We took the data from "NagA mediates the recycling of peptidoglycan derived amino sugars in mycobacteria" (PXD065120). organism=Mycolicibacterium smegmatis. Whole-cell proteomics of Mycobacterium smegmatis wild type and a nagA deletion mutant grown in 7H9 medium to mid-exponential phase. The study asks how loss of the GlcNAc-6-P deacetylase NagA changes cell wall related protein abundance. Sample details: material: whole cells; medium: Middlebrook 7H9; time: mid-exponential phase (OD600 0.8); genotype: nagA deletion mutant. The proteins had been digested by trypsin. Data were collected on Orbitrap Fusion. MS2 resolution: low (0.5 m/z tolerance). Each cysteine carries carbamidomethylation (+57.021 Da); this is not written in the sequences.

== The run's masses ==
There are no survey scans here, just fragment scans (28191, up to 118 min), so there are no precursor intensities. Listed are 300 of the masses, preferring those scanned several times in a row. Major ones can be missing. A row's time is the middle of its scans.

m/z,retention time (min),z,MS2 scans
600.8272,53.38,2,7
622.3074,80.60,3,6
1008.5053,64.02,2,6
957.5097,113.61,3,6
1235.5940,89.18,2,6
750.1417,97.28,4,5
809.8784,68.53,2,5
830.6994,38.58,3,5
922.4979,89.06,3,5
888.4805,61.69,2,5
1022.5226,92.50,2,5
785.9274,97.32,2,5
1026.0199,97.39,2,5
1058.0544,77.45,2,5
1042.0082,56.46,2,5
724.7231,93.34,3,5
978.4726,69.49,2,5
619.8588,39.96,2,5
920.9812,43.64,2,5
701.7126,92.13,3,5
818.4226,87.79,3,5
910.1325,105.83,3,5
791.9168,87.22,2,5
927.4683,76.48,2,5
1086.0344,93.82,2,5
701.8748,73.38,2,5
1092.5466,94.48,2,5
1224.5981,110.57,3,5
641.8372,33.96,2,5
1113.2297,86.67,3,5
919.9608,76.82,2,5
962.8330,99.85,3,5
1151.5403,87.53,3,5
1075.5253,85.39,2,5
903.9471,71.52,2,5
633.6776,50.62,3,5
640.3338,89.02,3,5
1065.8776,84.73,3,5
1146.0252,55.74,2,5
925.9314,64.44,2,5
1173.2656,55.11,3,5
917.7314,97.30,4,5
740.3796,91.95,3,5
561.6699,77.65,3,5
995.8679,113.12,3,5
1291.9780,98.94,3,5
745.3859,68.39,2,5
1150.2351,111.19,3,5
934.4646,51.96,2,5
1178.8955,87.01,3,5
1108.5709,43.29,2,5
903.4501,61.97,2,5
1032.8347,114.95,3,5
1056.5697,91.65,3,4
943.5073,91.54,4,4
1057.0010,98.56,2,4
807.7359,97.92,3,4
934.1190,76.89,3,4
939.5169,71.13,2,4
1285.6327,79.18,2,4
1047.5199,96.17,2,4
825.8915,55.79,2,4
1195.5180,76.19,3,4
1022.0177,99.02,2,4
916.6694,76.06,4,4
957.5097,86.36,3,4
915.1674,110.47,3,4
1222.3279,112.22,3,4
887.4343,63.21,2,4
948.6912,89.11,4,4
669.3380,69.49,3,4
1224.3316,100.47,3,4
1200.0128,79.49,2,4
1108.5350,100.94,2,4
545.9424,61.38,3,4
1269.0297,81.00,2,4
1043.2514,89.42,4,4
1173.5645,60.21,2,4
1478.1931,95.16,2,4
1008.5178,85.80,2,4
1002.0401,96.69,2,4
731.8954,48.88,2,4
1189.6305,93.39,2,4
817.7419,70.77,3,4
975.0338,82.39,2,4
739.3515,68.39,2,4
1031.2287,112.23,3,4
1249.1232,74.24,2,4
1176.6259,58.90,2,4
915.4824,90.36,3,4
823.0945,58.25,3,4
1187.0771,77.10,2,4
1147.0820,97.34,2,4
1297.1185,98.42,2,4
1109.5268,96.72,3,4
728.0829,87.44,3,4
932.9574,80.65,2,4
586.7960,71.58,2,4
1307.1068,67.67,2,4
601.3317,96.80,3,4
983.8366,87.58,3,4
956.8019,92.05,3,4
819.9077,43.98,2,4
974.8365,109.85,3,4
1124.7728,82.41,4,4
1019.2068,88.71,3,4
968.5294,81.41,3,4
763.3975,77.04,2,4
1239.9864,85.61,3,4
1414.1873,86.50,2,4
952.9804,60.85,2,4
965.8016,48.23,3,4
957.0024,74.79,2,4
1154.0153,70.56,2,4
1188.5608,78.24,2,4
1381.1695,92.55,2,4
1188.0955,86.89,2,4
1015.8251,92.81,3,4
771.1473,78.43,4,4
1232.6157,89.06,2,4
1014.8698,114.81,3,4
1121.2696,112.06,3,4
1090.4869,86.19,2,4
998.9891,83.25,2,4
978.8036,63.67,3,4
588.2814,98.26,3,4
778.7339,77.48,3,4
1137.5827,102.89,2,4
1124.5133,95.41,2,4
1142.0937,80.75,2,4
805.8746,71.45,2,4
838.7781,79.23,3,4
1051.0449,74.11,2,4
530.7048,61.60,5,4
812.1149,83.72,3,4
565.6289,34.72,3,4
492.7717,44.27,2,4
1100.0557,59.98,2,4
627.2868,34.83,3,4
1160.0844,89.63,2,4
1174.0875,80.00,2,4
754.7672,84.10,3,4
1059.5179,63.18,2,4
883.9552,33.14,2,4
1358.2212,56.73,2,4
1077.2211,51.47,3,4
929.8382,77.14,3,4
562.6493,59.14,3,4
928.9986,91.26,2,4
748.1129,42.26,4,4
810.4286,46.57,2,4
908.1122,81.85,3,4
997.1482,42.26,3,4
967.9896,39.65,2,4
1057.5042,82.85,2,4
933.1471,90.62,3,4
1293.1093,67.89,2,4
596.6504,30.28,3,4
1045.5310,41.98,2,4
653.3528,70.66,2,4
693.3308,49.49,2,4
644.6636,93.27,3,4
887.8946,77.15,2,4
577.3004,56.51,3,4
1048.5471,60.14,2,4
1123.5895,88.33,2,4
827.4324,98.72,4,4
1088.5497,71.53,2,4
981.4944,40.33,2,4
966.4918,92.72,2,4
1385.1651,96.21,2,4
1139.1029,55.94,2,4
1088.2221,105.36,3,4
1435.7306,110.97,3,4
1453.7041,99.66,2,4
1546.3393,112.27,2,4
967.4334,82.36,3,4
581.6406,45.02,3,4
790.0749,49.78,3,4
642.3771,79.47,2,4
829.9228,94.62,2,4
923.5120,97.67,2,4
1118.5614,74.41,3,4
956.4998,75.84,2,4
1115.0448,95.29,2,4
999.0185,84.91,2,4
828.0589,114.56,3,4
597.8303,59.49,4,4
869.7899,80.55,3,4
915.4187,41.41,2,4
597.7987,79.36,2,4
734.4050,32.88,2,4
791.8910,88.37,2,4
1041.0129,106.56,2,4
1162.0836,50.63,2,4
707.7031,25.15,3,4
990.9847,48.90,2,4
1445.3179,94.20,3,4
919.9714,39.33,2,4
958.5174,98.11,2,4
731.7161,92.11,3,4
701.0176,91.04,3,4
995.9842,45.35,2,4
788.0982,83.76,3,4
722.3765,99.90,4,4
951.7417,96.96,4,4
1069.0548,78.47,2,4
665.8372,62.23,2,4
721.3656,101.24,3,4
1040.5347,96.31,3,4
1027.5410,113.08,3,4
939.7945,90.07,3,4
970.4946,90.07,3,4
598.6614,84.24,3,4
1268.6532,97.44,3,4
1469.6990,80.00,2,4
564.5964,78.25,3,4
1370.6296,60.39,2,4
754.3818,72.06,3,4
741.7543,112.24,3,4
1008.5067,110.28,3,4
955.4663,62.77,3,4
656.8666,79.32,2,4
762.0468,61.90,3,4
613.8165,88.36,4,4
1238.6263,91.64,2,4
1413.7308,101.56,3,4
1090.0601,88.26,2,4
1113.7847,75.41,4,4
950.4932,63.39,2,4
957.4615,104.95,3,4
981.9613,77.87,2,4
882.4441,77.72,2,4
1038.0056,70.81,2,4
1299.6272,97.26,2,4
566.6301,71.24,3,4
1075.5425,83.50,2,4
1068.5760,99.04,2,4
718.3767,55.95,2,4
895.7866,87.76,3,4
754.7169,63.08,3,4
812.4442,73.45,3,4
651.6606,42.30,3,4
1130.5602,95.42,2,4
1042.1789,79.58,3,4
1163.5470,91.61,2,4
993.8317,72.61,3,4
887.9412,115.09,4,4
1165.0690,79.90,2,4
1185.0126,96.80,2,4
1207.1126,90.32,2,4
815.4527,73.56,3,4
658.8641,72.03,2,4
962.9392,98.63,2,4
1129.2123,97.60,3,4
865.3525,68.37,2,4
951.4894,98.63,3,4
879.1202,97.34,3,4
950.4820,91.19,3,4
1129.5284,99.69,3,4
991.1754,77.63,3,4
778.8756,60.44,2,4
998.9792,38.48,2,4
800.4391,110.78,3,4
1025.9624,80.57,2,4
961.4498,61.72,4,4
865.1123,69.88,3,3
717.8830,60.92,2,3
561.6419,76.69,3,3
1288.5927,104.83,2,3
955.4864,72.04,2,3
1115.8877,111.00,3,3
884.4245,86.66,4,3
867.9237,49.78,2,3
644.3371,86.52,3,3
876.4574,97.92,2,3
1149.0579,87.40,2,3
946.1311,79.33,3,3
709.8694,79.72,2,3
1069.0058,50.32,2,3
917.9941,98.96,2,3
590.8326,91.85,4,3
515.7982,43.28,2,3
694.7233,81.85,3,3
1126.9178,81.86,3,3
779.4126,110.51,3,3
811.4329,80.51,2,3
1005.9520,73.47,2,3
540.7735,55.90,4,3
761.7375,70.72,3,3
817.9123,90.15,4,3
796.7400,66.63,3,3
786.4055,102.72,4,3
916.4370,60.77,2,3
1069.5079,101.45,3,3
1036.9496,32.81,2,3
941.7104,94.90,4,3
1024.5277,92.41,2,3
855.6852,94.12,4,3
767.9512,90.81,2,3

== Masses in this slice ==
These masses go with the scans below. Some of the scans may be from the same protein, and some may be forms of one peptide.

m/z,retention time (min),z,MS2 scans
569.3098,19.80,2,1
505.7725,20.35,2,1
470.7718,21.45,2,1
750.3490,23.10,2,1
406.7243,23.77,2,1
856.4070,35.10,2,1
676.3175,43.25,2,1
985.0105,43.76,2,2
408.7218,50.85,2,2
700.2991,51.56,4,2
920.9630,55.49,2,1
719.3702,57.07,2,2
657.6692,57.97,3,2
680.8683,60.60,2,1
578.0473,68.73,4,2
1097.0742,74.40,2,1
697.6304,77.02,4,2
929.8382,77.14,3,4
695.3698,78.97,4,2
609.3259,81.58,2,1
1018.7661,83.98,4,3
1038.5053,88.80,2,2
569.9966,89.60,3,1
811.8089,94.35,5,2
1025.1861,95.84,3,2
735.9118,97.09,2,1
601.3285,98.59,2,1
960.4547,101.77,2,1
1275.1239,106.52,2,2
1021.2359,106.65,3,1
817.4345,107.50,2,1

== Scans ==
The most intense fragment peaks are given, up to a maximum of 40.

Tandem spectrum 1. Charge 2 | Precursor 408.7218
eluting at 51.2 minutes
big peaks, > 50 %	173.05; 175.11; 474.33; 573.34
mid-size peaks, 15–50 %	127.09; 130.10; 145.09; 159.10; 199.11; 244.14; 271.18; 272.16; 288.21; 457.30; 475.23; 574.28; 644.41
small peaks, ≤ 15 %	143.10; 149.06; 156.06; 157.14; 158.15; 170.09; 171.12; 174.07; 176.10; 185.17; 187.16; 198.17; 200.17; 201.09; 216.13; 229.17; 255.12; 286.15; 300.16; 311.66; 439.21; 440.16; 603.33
ID: DGAVWLR (99%)
Source protein: Arginine--tRNA ligase (argS, Q9X5M0)
Interpreted peaks:
mz,ion
145.09,a(2)
159.10,imm W
173.05,b(2)
175.11,y(1)
216.13,a(3)
244.14,b(3)
271.18,y(2)-17
288.21,y(2)
457.30,y(3)-17
474.33,y(3)
475.23,y(3) iso1
573.34,y(4)
574.28,y(4) iso1
644.41,y(5)

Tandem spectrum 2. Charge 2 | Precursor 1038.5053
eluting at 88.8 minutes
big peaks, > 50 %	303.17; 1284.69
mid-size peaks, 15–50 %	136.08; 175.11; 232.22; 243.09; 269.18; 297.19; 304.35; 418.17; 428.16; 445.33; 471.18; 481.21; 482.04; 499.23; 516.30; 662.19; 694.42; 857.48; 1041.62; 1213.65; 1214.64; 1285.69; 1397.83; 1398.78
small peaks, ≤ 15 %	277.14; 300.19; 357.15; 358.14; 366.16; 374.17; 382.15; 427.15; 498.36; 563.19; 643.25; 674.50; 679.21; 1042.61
ID: SDGNAAYIAGDLAYYLDKR (99%)
Source protein: Arginine--tRNA ligase (argS, Q9X5M0)
Interpreted peaks:
mz,ion
136.08,imm Y
175.11,y(1) or a(2)
232.22,a(3)
243.09,b(3)-17
303.17,y(2)
357.15,b(4)-17
374.17,b(4)
418.17,y(3)
427.15,b(5)-18
428.16,b(5)-17
445.33,b(5)
498.36,b(6)-18
499.23,b(6)-17
516.30,b(6)
662.19,b(7)-17
679.21,b(7)
694.42,y(5)
857.48,y(6)
1041.62,y(8)
1042.61,y(8) iso1
1213.65,y(10)
1214.64,y(10) iso1
1284.69,y(11)
1285.69,y(11) iso1
1397.83,y(12)
1398.78,y(12) iso1

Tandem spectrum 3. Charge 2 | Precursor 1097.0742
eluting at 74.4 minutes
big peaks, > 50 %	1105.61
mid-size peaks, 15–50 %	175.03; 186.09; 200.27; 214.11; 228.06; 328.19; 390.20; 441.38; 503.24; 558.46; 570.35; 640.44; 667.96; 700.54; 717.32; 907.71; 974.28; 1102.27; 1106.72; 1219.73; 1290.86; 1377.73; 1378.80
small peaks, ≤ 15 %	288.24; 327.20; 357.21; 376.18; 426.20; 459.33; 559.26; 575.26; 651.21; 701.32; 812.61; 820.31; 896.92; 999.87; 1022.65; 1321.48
ID: NVNLEFVSANPTGPIHIGGTR (99%)
Source protein: Arginine--tRNA ligase (argS, Q9X5M0)
Interpreted peaks:
mz,ion
175.03,y(1)
186.09,a(2)
214.11,b(2)
328.19,b(3)
390.20,y(4)
441.38,b(4)
503.24,y(5)
570.35,b(5)
640.44,y(6)
717.32,b(6)
812.61,y(16)^2
907.71,y(9)
974.28,b(9)
1105.61,y(11)
1106.72,y(11) iso1
1219.73,y(12)
1290.86,y(13)
1377.73,y(14)
1378.80,y(14) iso1

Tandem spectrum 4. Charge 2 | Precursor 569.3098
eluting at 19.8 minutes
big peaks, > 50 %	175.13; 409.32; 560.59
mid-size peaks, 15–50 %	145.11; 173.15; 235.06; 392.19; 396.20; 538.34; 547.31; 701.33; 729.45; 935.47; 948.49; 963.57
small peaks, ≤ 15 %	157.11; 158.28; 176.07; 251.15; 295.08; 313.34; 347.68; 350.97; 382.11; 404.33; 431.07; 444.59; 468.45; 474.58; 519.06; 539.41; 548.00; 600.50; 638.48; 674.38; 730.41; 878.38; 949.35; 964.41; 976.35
ID: TAASLREPHR (99%)
Source protein: Arginine--tRNA ligase (argS, Q9X5M0)
Interpreted peaks:
mz,ion
145.11,a(2)
157.11,y(1)-18
173.15,b(2)
175.13,y(1)
295.08,y(2)-17
313.34,b(4)-18
347.68,y(5)^2
392.19,y(3)-17
404.33,y(6)^2
409.32,y(3)
519.06,y(9)^2
538.34,y(4)
539.41,y(4) iso1
560.59,prec-18^2
600.50,b(6)
729.45,b(7)
730.41,b(7) iso1
948.49,y(8)-17
949.35,y(8)-17 iso1
963.57,b(9)
964.41,b(9) iso1

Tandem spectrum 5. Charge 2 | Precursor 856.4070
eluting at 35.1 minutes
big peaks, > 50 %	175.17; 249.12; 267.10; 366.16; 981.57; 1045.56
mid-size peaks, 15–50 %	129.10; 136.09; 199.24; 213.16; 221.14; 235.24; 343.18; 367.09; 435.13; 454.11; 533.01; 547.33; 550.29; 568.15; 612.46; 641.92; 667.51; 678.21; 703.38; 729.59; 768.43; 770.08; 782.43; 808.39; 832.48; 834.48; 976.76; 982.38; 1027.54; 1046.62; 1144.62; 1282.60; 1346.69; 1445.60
ID: EHVSDVPIM[Oxidation]VAGNGDR (90%)
Source protein: Luciferase-like domain-containing protein (MSMEG_5592, A0R3T9)
Interpreted peaks:
mz,ion
175.17,y(1)
249.12,b(2)-18
267.10,b(2)
366.16,b(3)
435.13,b(4)-18
550.29,b(5)-18
568.15,b(5)
667.51,b(6)
1027.54,y(10)-18
1045.56,y(10)
1046.62,y(10) iso1
1144.62,y(11)
1346.69,y(13)
1445.60,y(14)

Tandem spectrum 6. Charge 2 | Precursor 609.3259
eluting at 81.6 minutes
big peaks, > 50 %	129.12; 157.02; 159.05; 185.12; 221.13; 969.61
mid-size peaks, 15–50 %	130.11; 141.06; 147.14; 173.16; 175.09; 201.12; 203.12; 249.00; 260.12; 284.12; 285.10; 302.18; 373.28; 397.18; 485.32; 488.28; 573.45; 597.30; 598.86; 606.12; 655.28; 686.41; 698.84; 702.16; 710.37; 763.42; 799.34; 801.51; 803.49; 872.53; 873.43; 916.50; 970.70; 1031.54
ID: M[Oxidation]TPADLAELLK (99%)
Source protein: Arginine--tRNA ligase (argS, Q9X5M0)
Interpreted peaks:
mz,ion
129.12,y(1)-18
147.14,y(1)
221.13,a(2)
249.00,b(2)
260.12,y(2)
373.28,y(3)
485.32,y(4)-17 or y(9)^2
573.45,y(5)
686.41,y(6)
801.51,y(7)
872.53,y(8)
873.43,y(8) iso1
969.61,y(9)
970.70,y(9) iso1

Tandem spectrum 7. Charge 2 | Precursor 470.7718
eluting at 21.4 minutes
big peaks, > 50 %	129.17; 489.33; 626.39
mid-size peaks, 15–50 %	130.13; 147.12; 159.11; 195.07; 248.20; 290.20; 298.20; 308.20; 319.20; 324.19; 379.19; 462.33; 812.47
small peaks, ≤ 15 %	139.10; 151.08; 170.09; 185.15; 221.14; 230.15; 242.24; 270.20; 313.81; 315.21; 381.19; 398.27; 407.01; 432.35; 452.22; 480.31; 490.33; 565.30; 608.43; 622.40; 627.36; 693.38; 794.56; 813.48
ID: KWHGLATK (99%)
Source protein: Cystathionine gamma-synthase (metB, I7GDT7)
Interpreted peaks:
mz,ion
129.17,y(1)-18
147.12,y(1)
159.11,imm W
230.15,y(2)-18
248.20,y(2)
298.20,b(2)-17
313.81,y(6)^2
315.21,b(2)
319.20,y(3)
407.01,y(7)^2
432.35,y(4)
452.22,b(3)
489.33,y(5)
490.33,y(5) iso1
622.40,b(5)
626.39,y(6)
627.36,y(6) iso1
693.38,b(6)
812.47,y(7)
813.48,y(7) iso1

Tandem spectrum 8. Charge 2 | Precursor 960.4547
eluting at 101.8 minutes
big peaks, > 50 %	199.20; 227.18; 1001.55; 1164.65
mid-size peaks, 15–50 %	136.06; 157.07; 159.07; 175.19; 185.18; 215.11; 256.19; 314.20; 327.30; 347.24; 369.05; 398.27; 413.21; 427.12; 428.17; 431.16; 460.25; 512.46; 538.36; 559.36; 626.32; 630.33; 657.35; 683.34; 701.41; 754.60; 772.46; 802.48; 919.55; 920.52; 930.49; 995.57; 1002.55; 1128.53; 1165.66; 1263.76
Compared with scan 2, the neutral mass is about 156.10 Da lighter. Shifted by that mass: scan 2's y(5) to 538.36 (y(4) here), y(6) to 701.41 (y(5) here), y(11) to 1128.53 (y(10) here).
ID: SDGNAAYIAGDLAYYLDK (90%)
Source protein: Arginine--tRNA ligase (argS, Q9X5M0)
Interpreted peaks:
mz,ion
136.06,imm Y
175.19,a(2)
185.18,b(2)-18
427.12,b(5)-18
428.17,b(5)-17
538.36,y(4)
683.34,y(5)-18
701.41,y(5)
772.46,y(6)
1128.53,y(10)

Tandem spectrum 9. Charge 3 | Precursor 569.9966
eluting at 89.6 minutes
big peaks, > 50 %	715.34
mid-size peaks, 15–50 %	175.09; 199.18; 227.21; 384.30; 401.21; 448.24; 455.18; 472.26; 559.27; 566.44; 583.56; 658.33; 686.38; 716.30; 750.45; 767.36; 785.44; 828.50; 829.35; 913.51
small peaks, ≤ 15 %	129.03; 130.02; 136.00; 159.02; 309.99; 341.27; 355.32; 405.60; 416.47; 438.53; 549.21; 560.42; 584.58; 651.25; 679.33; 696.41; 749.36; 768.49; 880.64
ID: QVIANGLAILGVSAPER (99%)
Source protein: Arginine--tRNA ligase (argS, Q9X5M0)
Interpreted peaks:
mz,ion
175.09,y(1)
341.27,b(3)
384.30,b(8)^2
401.21,y(3)
455.18,y(4)-17
472.26,y(4)
559.27,y(5)
560.42,y(5) iso1
566.44,b(12)-18^2
658.33,y(6)
679.33,b(7)-17
696.41,b(7)
715.34,y(7)
716.30,y(7) iso1
767.36,b(8) or b(16)^2
828.50,y(8)
829.35,y(8) iso1
880.64,b(9)

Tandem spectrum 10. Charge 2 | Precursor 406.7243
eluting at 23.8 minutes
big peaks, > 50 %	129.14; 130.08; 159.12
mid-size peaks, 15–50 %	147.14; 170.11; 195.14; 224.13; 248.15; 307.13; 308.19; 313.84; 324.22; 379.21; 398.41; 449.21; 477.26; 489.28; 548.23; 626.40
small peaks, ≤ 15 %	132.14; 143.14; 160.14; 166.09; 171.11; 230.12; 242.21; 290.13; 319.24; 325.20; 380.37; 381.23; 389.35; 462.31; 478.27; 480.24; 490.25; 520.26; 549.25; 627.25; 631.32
Relative to scan 7, the neutral mass is about 128.09 Da lighter. Recurring here: that scan's y(1), y(2), y(3), y(5), y(6) and y(6)^2. Moved by the same mass: that scan's b(3) to 324.22 (b(2) here).
ID: WHGLATK (99%)
Source protein: Cystathionine gamma-synthase (metB, I7GDT7)
Interpreted peaks:
mz,ion
129.14,y(1)-18
147.14,y(1)
248.15,y(2)
313.84,y(6)^2
319.24,y(3)
324.22,b(2)
381.23,b(3)
489.28,y(5)
490.25,y(5) iso1
626.40,y(6)
627.25,y(6) iso1

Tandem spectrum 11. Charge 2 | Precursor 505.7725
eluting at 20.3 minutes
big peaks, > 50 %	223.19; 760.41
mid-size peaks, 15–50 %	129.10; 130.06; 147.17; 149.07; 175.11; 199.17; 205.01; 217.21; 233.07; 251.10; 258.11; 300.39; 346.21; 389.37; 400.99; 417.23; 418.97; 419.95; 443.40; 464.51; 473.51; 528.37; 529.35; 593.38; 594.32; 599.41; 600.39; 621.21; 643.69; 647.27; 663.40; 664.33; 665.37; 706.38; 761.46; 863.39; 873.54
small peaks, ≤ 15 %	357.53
ID: HILTENQR (99%)
Source protein: Galactokinase (galK, I7GBX6)
Interpreted peaks:
mz,ion
175.11,y(1)
223.19,a(2)
233.07,b(2)-18 or b(4)^2
251.10,b(2)
346.21,b(3)-18
417.23,y(3)
647.27,y(5)
760.41,y(6)
761.46,y(6) iso1
873.54,y(7)

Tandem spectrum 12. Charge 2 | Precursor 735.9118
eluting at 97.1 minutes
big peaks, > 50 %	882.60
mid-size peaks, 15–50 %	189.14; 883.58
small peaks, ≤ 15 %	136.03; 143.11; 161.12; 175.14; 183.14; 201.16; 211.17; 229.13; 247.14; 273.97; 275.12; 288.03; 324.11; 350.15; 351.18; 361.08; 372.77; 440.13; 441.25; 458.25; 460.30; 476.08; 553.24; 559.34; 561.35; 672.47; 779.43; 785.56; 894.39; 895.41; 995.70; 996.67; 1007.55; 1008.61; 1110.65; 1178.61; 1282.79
ID: STGDDLPILVLTAR (99%)
Source protein: Response regulator MprA (mprA, A0R3I8)
Interpreted peaks:
mz,ion
161.12,a(2)
175.14,y(1)
189.14,b(2)
361.08,b(4)
458.25,b(5)-18
460.30,y(4)
476.08,b(5)
559.34,y(5)
561.35,a(6)
672.47,y(6)
785.56,y(7)
882.60,y(8)
883.58,y(8) iso1
894.39,b(9)-18
995.70,y(9)
996.67,y(9) iso1
1110.65,y(10)
1282.79,y(12)

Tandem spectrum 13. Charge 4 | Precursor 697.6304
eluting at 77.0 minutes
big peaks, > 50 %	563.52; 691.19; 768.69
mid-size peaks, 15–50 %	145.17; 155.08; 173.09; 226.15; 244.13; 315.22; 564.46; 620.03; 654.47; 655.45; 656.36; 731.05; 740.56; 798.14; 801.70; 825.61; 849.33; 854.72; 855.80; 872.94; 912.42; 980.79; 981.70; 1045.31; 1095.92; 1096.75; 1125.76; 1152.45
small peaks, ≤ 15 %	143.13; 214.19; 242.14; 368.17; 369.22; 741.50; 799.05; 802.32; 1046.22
ID: ATAAAVLTEHDLDVAALPATVTVERPR (99%)
Source protein: Arginine--tRNA ligase (argS, Q9X5M0)
Interpreted peaks:
mz,ion
145.17,a(2)
155.08,b(2)-18
173.09,b(2)
226.15,b(3)-18
244.13,b(3)
315.22,b(4)
368.17,b(5)-18
563.52,y(10)^2
620.03,y(11)^2
654.47,y(18)^3 or b(13)^2
656.36,y(5)
691.19,y(13)^2
731.05,b(15)-18^2 or y(20)^3
740.56,y(14)^2
768.69,y(21)^3
798.14,y(15)^2
801.70,y(22)^3
854.72,y(16)^2
912.42,y(17)^2
980.79,y(18)^2
1045.31,y(19)^2
1095.92,y(20)^2
1125.76,y(10)
1152.45,y(21)^2

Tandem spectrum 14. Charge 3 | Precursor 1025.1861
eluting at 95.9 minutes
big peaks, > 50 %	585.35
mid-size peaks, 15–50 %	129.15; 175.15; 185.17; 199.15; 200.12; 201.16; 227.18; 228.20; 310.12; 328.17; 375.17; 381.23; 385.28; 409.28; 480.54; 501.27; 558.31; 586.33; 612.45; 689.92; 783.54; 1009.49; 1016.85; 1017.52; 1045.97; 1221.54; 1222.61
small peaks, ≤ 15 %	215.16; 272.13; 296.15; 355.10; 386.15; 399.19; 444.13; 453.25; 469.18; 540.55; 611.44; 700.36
ID: LLTVAAQTADIVGLTGGDGVPDGDHDPLAER (90%)
Source protein: Luciferase-like domain-containing protein (MSMEG_5592, A0R3T9)
Interpreted peaks:
mz,ion
175.15,y(1)
199.15,a(2)
227.18,b(2)
310.12,b(3)-18
328.17,b(3)
375.17,y(3)
409.28,b(4)-18
585.35,y(5)
586.33,y(5) iso1
611.44,y(11)^2
700.36,y(6)
1009.49,y(9)
1045.97,y(21)^2
1221.54,y(11)
1222.61,y(11) iso1

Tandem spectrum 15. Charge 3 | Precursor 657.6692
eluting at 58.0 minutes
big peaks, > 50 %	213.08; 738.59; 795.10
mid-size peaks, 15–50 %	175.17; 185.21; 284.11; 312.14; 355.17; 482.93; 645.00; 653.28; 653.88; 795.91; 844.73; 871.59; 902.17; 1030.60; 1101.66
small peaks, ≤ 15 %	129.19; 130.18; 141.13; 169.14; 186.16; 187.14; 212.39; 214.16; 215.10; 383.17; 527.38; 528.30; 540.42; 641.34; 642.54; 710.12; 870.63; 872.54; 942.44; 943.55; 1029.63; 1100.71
ID: APDVLGLPEDQQRETFR (99%)
Source protein: Arginine--tRNA ligase (argS, Q9X5M0)
Interpreted peaks:
mz,ion
141.13,a(2)
169.14,b(2)
175.17,y(1)
212.39,y(3)^2
284.11,b(3)
383.17,b(4)
482.93,y(7)^2
540.42,y(8)^2
653.28,y(10)^2
710.12,y(11)^2
738.59,y(12)^2
795.10,y(13)^2
844.73,y(14)^2
902.17,y(15)^2

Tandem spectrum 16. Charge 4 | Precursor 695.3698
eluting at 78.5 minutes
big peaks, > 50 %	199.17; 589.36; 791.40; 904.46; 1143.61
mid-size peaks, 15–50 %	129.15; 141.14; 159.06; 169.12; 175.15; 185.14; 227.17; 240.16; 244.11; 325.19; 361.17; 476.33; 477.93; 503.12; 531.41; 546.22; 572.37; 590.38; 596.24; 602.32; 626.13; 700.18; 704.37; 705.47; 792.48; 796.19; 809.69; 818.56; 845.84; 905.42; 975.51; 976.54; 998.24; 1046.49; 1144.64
ID: LIDKVFTHWGISHTPAALSDLDSVR (99%)
Source protein: Cystathionine gamma-synthase (metB, I7GDT7)
Interpreted peaks:
mz,ion
159.06,imm W
175.15,y(1)
199.17,a(2)
227.17,b(2)
325.19,b(3)-17
361.17,y(3)
476.33,y(4)
477.93,b(8)^2
546.22,b(14)^3
589.36,y(5)
590.38,y(5) iso1
602.32,b(16)^3
704.37,y(6)
791.40,y(7)
792.48,y(7) iso1
809.69,b(14)-18^2
818.56,b(14)^2
904.46,y(8)
905.42,y(8) iso1
975.51,y(9)
976.54,y(9) iso1
1046.49,y(10)
1143.61,y(11)
1144.64,y(11) iso1

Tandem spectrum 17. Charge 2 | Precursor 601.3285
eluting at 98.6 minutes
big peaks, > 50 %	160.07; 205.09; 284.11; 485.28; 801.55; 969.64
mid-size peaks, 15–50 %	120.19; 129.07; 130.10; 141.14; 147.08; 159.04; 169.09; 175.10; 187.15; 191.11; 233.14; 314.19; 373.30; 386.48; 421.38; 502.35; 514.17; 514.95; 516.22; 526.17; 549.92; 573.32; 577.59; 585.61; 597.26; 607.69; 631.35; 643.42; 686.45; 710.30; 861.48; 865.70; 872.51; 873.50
Relative to scan 6, this peptide measures about 15.99 Da lighter. The peaks in common include that scan's y(1), y(3), y(5), y(6), y(7), y(8) and y(9). Shifted by that mass: scan 6's b(2) to 233.14.
ID: MTPADLAELLK (99%)
Source protein: Arginine--tRNA ligase (argS, Q9X5M0)
Interpreted peaks:
mz,ion
129.07,y(1)-18
147.08,y(1)
205.09,a(2)
233.14,b(2)
373.30,y(3)
485.28,y(9)^2
502.35,y(4)
516.22,b(5)
573.32,y(5)
686.45,y(6)
801.55,y(7)
872.51,y(8)
873.50,y(8) iso1
969.64,y(9)

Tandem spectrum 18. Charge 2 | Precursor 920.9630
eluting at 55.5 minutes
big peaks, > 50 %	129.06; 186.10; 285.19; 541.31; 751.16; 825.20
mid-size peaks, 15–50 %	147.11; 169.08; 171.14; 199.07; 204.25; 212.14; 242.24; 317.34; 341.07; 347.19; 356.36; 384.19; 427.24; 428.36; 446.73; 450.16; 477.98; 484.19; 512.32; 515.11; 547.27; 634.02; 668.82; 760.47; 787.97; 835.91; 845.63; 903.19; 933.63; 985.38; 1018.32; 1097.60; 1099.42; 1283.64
ID: NPEHGDYATNLALQLGK (99%)
Source protein: Arginine--tRNA ligase (argS, Q9X5M0)
Interpreted peaks:
mz,ion
129.06,y(1)-18
147.11,y(1)
186.10,y(2)-18
204.25,y(2)
212.14,b(2)
317.34,y(3)
341.07,b(3)
427.24,y(4)-18
428.36,y(4)-17
450.16,a(4)
515.11,y(10)^2
751.16,y(14)^2
985.38,b(9)
1099.42,b(10)
1283.64,b(12)

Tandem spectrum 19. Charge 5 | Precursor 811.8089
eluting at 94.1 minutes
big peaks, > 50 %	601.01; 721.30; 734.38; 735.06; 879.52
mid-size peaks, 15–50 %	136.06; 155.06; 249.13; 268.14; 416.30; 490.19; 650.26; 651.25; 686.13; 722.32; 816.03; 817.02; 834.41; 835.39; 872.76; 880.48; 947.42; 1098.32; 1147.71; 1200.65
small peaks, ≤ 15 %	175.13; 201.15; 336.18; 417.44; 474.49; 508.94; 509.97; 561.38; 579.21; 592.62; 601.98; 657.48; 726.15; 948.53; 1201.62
ID: [Gln->pyro-Glu]-QHSENAALIAEFLDGHPAVQTVLYPGLPSHPNHDVAAR (99%)
Source protein: Cystathionine gamma-synthase (metB, I7GDT7)
Interpreted peaks:
mz,ion
136.06,imm Y
175.13,y(1)
249.13,b(2)
336.18,b(3)
416.30,y(4)
474.49,b(9)^2
508.94,y(9)^2
579.21,b(5)
601.01,y(11)^2
650.26,b(6)
651.25,b(6) iso1
657.48,y(12)^2
686.13,y(13)^2
721.30,b(7)
722.32,b(7) iso1
734.38,y(14)^2
816.03,y(15)^2
834.41,b(8)
835.39,b(8) iso1
872.76,y(16)^2
879.52,y(8)
880.48,y(8) iso1
947.42,b(9)
948.53,b(9) iso1
1147.71,b(22)-18^2 or b(11)
1200.65,y(11)
1201.62,y(11) iso1

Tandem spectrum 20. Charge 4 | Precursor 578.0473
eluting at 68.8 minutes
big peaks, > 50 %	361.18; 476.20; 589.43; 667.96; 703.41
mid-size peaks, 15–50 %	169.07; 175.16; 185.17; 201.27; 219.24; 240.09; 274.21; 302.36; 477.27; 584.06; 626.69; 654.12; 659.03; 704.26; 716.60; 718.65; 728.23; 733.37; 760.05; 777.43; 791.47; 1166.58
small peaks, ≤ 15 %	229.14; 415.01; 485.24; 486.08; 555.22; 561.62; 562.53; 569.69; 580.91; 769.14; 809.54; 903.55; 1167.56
Compared with scan 16, this peptide measures about 469.29 Da lighter. The peaks in common include that scan's y(1), y(3), y(4) and y(5). Shifted by that mass, divided by the ion's charge: that scan's b(14)^2 to 584.06 (b(10)^2 here).
ID: VFTHWGISHTPAALSDLDSVR (99%)
Source protein: Cystathionine gamma-synthase (metB, I7GDT7)
Interpreted peaks:
mz,ion
175.16,y(1)
219.24,a(2)
229.14,b(2)-18
274.21,y(2)
361.18,y(3)
476.20,y(4)
477.27,y(4) iso1
485.24,b(4)
584.06,b(10)^2
589.43,y(5)
659.03,b(12)-18^2
667.96,b(12)^2
703.41,b(13)^2
728.23,b(6)
760.05,b(14)^2
791.47,y(7) or y(15)^2
1166.58,b(10)
1167.56,b(10) iso1

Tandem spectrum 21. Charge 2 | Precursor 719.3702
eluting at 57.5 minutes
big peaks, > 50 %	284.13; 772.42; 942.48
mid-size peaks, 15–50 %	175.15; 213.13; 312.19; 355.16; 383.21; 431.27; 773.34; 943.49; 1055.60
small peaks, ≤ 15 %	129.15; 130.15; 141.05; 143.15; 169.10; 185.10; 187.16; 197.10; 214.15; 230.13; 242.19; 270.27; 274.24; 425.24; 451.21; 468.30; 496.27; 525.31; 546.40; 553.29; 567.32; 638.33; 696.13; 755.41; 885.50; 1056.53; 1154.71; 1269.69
Compared with scan 15, this peptide measures about 533.26 Da lighter. The peaks in common include that scan's b(2), b(3), b(4) and y(1).
ID: APDVLGLPEDQQR (99%)
Source protein: Arginine--tRNA ligase (argS, Q9X5M0)
Interpreted peaks:
mz,ion
141.05,a(2)
169.10,b(2)
175.15,y(1)
284.13,b(3)
355.16,a(4)
383.21,b(4)
431.27,y(3)
468.30,a(5)
496.27,b(5)
525.31,a(6)
546.40,y(4)
553.29,b(6)
638.33,a(7)
755.41,y(6)-17
772.42,y(6)
773.34,y(6) iso1
885.50,y(7)
942.48,y(8)
943.49,y(8) iso1
1055.60,y(9)
1056.53,y(9) iso1
1154.71,y(10)
1269.69,y(11)

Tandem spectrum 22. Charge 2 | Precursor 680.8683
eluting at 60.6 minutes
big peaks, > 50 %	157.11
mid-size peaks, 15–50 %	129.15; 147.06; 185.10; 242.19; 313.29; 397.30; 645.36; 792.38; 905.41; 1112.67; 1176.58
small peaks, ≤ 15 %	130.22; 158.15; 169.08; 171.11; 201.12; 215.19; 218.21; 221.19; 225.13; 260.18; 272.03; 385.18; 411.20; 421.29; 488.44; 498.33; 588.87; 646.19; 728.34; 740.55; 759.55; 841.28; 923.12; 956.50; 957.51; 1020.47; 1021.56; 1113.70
ID: AIGVDLM[Oxidation]FTHIK (99%)
Source protein: Arginine--tRNA ligase (argS, Q9X5M0)
Interpreted peaks:
mz,ion
129.15,y(1)-18
147.06,y(1)
157.11,a(2)
185.10,b(2)
225.13,b(3)-17
242.19,b(3) or y(2)-18
260.18,y(2)
313.29,a(4)
397.30,y(3)
498.33,y(4)
588.87,y(10)^2
645.36,y(5)
646.19,y(5) iso1
792.38,y(6)
905.41,y(7)
1020.47,y(8)
1021.56,y(8) iso1
1176.58,y(10)

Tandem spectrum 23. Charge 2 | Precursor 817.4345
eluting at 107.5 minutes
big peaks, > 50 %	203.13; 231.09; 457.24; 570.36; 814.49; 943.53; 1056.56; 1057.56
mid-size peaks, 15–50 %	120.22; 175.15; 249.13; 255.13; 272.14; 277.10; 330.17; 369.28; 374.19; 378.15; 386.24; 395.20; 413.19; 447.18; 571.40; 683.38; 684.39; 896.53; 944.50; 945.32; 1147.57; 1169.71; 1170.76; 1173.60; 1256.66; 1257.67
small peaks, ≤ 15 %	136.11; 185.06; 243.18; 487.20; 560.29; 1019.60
ID: TEFSLLEMLIANPR (99%)
Source protein: Response regulator MprA (mprA, A0R3I8)
Interpreted peaks:
mz,ion
120.22,imm F
175.15,y(1)
203.13,a(2)
231.09,b(2)
255.13,y(2)-17
272.14,y(2)
369.28,y(3)-17
378.15,b(3)
386.24,y(3)
447.18,b(4)-18
457.24,y(4)
560.29,b(5)-18
570.36,y(5)
571.40,y(5) iso1
683.38,y(6)
684.39,y(6) iso1
814.49,y(7)
943.53,y(8)
944.50,y(8) iso1
1056.56,y(9)
1169.71,y(10)
1256.66,y(11)
1257.67,y(11) iso1

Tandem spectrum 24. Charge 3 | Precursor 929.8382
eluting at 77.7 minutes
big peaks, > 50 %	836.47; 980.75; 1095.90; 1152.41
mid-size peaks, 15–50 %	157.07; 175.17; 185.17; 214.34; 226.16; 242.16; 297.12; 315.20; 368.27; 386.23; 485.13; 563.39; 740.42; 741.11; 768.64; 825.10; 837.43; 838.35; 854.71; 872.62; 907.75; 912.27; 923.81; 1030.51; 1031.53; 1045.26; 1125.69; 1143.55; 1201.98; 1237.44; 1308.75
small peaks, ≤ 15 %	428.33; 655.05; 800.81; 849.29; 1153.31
Same neutral mass as scan 13, in a different charge state. The peaks in common include that scan's y(10)^2, y(16)^2, y(17)^2, y(18)^2, y(19)^2, y(20)^2, y(21)^2 and y(21)^3.
ID: ATAAAVLTEHDLDVAALPATVTVERPR (90%)
Source protein: Arginine--tRNA ligase (argS, Q9X5M0)
Interpreted peaks:
mz,ion
157.07,y(1)-18
175.17,y(1)
226.16,b(3)-18
297.12,b(4)-18
315.20,b(4)
368.27,b(5)-18
386.23,b(5)
428.33,y(3)
485.13,b(6)
563.39,y(10)^2
655.05,b(13)^2
768.64,y(21)^3
854.71,y(16)^2
872.62,y(25)^3
912.27,y(17)^2
980.75,y(18)^2
1045.26,y(19)^2
1095.90,y(20)^2
1125.69,y(10)
1152.41,y(21)^2
1201.98,y(22)^2
1237.44,y(23)^2
1308.75,b(13)

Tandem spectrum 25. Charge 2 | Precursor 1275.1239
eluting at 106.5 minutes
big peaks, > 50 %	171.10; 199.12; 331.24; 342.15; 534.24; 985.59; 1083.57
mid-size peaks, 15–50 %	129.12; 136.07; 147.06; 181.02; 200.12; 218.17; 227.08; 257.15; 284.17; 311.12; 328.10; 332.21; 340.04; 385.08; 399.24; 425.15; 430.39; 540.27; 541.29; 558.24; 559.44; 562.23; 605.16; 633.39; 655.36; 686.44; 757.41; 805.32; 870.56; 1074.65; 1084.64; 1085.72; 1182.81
ID: GEPTPEDGYAGDYIVDIAQQVIAK (99%)
Source protein: Arginine--tRNA ligase (argS, Q9X5M0)
Interpreted peaks:
mz,ion
129.12,y(1)-18
136.07,imm Y
147.06,y(1)
218.17,y(2)
284.17,b(3)
331.24,y(3)
385.08,b(4)
430.39,y(4)
540.27,y(5)-18
558.24,y(5)
686.44,y(6)
757.41,y(7)
870.56,y(8)
985.59,y(9)

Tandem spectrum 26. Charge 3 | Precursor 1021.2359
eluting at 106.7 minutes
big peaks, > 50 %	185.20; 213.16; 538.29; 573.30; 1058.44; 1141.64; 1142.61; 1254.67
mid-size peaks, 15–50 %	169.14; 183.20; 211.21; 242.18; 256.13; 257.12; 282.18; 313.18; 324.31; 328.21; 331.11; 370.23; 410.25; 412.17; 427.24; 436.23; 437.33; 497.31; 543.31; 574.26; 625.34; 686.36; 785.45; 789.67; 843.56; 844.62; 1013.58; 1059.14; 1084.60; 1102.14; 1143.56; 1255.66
ID: VLVDNTFASPALQQPLLLGADIVLHSTTK (90%)
Source protein: Cystathionine gamma-synthase (metB, I7GDT7)
Interpreted peaks:
mz,ion
185.20,a(2)
213.16,b(2)
331.11,y(3)-18
427.24,b(4)
436.23,y(4)
573.30,y(5)
574.26,y(5) iso1
625.34,b(6)-17
686.36,y(6)
785.45,y(7)
789.67,y(15)^2
1013.58,y(9)
1058.44,y(20)^2
1084.60,y(10)
1141.64,y(11)
1142.61,y(11) iso1
1254.67,y(12)
1255.66,y(12) iso1

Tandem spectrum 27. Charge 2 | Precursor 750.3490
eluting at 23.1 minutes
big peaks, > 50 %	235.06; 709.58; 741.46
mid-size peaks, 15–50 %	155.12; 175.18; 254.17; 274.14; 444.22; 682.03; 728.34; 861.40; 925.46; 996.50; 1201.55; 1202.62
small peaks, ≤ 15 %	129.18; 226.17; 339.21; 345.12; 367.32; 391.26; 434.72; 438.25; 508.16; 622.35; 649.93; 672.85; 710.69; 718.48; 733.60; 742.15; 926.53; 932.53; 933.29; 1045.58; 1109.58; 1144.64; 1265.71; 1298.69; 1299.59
ID: HPGVLAGSASDM[Oxidation]ADR (99%)
Source protein: Luciferase-like domain-containing protein (MSMEG_5592, A0R3T9)
Interpreted peaks:
mz,ion
175.18,y(1)
235.06,b(2)
274.14,b(3)-18
391.26,b(4)
434.72,y(8)^2
508.16,y(4)
672.85,y(14)-18^2
682.03,y(14)^2
741.46,prec-18^2
742.15,prec-17^2
925.46,y(9)
926.53,y(9) iso1
996.50,y(10)
1109.58,y(11)
1265.71,y(13)

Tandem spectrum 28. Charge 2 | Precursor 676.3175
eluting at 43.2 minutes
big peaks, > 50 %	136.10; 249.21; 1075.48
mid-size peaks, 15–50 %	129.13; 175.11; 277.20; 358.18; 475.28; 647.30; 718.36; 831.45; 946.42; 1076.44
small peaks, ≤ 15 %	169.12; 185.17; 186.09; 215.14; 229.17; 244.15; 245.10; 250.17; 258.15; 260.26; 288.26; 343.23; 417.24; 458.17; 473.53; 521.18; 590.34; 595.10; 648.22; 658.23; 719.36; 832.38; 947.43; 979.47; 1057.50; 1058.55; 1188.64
ID: YLEDLAGDYHR (99%)
Source protein: Arginine--tRNA ligase (argS, Q9X5M0)
Interpreted peaks:
mz,ion
175.11,y(1)
249.21,a(2)
277.20,b(2)
458.17,y(3)-17
475.28,y(3)
521.18,b(4)
590.34,y(4)
595.10,y(10)^2
647.30,y(5)
648.22,y(5) iso1
718.36,y(6)
719.36,y(6) iso1
831.45,y(7)
832.38,y(7) iso1
946.42,y(8)
947.43,y(8) iso1
1057.50,y(9)-18
1058.55,y(9)-17
1075.48,y(9)
1076.44,y(9) iso1
1188.64,y(10)

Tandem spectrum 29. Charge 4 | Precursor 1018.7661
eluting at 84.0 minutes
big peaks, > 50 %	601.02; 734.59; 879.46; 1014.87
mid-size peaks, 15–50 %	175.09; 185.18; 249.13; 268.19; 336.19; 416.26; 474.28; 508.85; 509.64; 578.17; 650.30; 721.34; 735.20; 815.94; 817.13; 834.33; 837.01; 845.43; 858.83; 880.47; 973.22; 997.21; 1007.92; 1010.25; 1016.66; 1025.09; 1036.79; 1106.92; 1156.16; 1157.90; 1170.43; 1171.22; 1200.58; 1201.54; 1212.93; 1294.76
Against scan 19, this peptide measures about 17.03 Da heavier. Shared peaks include scan 19's y(1), y(4), y(8), y(9)^2, y(11), y(11)^2, y(14)^2 and y(15)^2.
ID: QHSENAALIAEFLDGHPAVQTVLYPGLPSHPNHDVAAR (90%)
Source protein: Cystathionine gamma-synthase (metB, I7GDT7)
Interpreted peaks:
mz,ion
175.09,y(1)
249.13,b(2)-17
336.19,b(3)-17
416.26,y(4)
508.85,y(9)^2
578.17,b(5)-18
601.02,y(11)^2
650.30,b(6)-17 or y(6)-18
721.34,b(7)-17
734.59,y(14)^2
815.94,y(15)^2
834.33,b(8)-17
845.43,y(24)^3
879.46,y(8)
880.47,y(8) iso1
1016.66,y(9)
1036.79,y(19)^2
1156.16,b(22)-18^2
1170.43,y(22)^2
1200.58,y(11)
1201.54,y(11) iso1

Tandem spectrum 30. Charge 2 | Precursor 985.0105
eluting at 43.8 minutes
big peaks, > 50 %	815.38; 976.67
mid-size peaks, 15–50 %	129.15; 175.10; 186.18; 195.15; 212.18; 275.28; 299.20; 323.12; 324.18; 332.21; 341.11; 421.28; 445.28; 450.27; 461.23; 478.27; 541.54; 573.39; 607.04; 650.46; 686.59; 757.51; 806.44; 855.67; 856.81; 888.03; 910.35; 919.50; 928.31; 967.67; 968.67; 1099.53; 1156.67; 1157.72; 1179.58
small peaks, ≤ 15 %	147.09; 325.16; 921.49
Compared with scan 18, the neutral mass is about 128.10 Da heavier. Recurring here: that scan's b(2), b(3), b(10) and y(1). Shifted by that mass, divided by the ion's charge: that scan's y(2) to 332.21 (y(3) here), y(3) to 445.28 (y(4) here), y(14)^2 to 815.38 (y(15)^2 here).
ID: NPEHGDYATNLALQLGKK (99%)
Source protein: Arginine--tRNA ligase (argS, Q9X5M0)
Interpreted peaks:
mz,ion
129.15,y(1)-18
147.09,y(1)
195.15,b(2)-17
212.18,b(2)
275.28,y(2)
323.12,b(3)-18
324.18,b(3)-17
332.21,y(3)
341.11,b(3)
445.28,y(4)
450.27,a(4)
461.23,b(4)-17
478.27,b(4)
573.39,y(5)
607.04,b(11)^2
650.46,b(6)
686.59,y(6)
757.51,y(7)
815.38,y(15)^2
928.31,y(17)^2
1099.53,b(10)
1156.67,y(11)

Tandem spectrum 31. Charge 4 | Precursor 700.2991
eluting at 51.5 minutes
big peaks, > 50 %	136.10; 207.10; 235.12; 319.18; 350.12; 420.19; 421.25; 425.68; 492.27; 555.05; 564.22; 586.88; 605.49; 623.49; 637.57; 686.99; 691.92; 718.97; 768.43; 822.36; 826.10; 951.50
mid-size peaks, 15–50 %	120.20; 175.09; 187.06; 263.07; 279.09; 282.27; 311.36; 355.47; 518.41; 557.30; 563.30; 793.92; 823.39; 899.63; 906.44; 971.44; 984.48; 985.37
ID: QSLHDFGTDFDVYTHEDSM[Oxidation]HTSGR (99%)
Source protein: Arginine--tRNA ligase (argS, Q9X5M0)
Interpreted peaks:
mz,ion
120.20,imm F
136.10,imm Y
175.09,y(1)
319.18,y(3)
420.19,y(4)
557.30,y(5)
718.97,y(12)^2
768.43,y(13)^2
793.92,b(20)^3
826.10,y(14)^2
899.63,y(15)^2
906.44,y(8)

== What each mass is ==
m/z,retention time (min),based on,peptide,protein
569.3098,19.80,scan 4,TAASLREPHR,argS
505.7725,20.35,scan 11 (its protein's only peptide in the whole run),HILTENQR,galK (rests on one peptide)
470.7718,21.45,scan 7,KWHGLATK,metB
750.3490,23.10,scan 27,HPGVLAGSASDM[Oxidation]ADR,Luciferase-like domain-containing protein (A0R3T9)
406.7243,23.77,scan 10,WHGLATK,metB
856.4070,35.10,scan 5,EHVSDVPIM[Oxidation]VAGNGDR,Luciferase-like domain-containing protein (A0R3T9)
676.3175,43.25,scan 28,YLEDLAGDYHR,argS
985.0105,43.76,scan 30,NPEHGDYATNLALQLGKK,argS
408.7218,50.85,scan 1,DGAVWLR,argS
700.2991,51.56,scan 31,QSLHDFGTDFDVYTHEDSM[Oxidation]HTSGR,argS
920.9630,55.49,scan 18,NPEHGDYATNLALQLGK,argS
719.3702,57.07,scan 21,APDVLGLPEDQQR,argS
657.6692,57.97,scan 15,APDVLGLPEDQQRETFR,argS
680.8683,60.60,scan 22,AIGVDLM[Oxidation]FTHIK,argS
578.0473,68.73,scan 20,VFTHWGISHTPAALSDLDSVR,metB
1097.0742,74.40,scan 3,NVNLEFVSANPTGPIHIGGTR,argS
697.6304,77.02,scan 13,ATAAAVLTEHDLDVAALPATVTVERPR,argS
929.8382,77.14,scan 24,ATAAAVLTEHDLDVAALPATVTVERPR,argS
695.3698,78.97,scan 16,LIDKVFTHWGISHTPAALSDLDSVR,metB
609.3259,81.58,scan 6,M[Oxidation]TPADLAELLK,argS
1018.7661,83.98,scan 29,QHSENAALIAEFLDGHPAVQTVLYPGLPSHPNHDVAAR,metB
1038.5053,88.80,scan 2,SDGNAAYIAGDLAYYLDKR,argS
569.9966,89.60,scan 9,QVIANGLAILGVSAPER,argS
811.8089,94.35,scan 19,[Gln->pyro-Glu]-QHSENAALIAEFLDGHPAVQTVLYPGLPSHPNHDVAAR,metB
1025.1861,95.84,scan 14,LLTVAAQTADIVGLTGGDGVPDGDHDPLAER,Luciferase-like domain-containing protein (A0R3T9)
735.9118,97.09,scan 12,STGDDLPILVLTAR,mprA
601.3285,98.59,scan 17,MTPADLAELLK,argS
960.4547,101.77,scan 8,SDGNAAYIAGDLAYYLDK,argS
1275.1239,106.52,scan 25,GEPTPEDGYAGDYIVDIAQQVIAK,argS
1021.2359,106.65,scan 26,VLVDNTFASPALQQPLLLGADIVLHSTTK,metB
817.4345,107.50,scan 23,TEFSLLEMLIANPR,mprA

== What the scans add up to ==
- Scans 1, 2, 3, 4, 6, 8, 9, 13, 15, 17, 18, 21, 22, 24, 25, 28, 30 and 31: 16 peptides of Arginine--tRNA ligase (argS, Q9X5M0). These scans cover residues 1-56, 122-142, 187-263, 281-287, 302-320, 479-488, 492-502 and 533-549 of its 550 residues.
- Scans 5, 14 and 27: 3 peptides of Luciferase-like domain-containing protein (MSMEG_5592, A0R3T9). These scans cover residues 132-178 and 228-242 of its 273 residues.
- Scans 7, 10, 16, 19, 20, 26 and 29: 6 peptides of Cystathionine gamma-synthase (metB, I7GDT7). These scans cover residues 6-13, 113-137, 176-204 and 260-297 of its 384 residues.
- Scans 12 and 23: 2 peptides of Response regulator MprA (mprA, A0R3I8). These scans cover residues 70-83 and 158-171 of its 230 residues.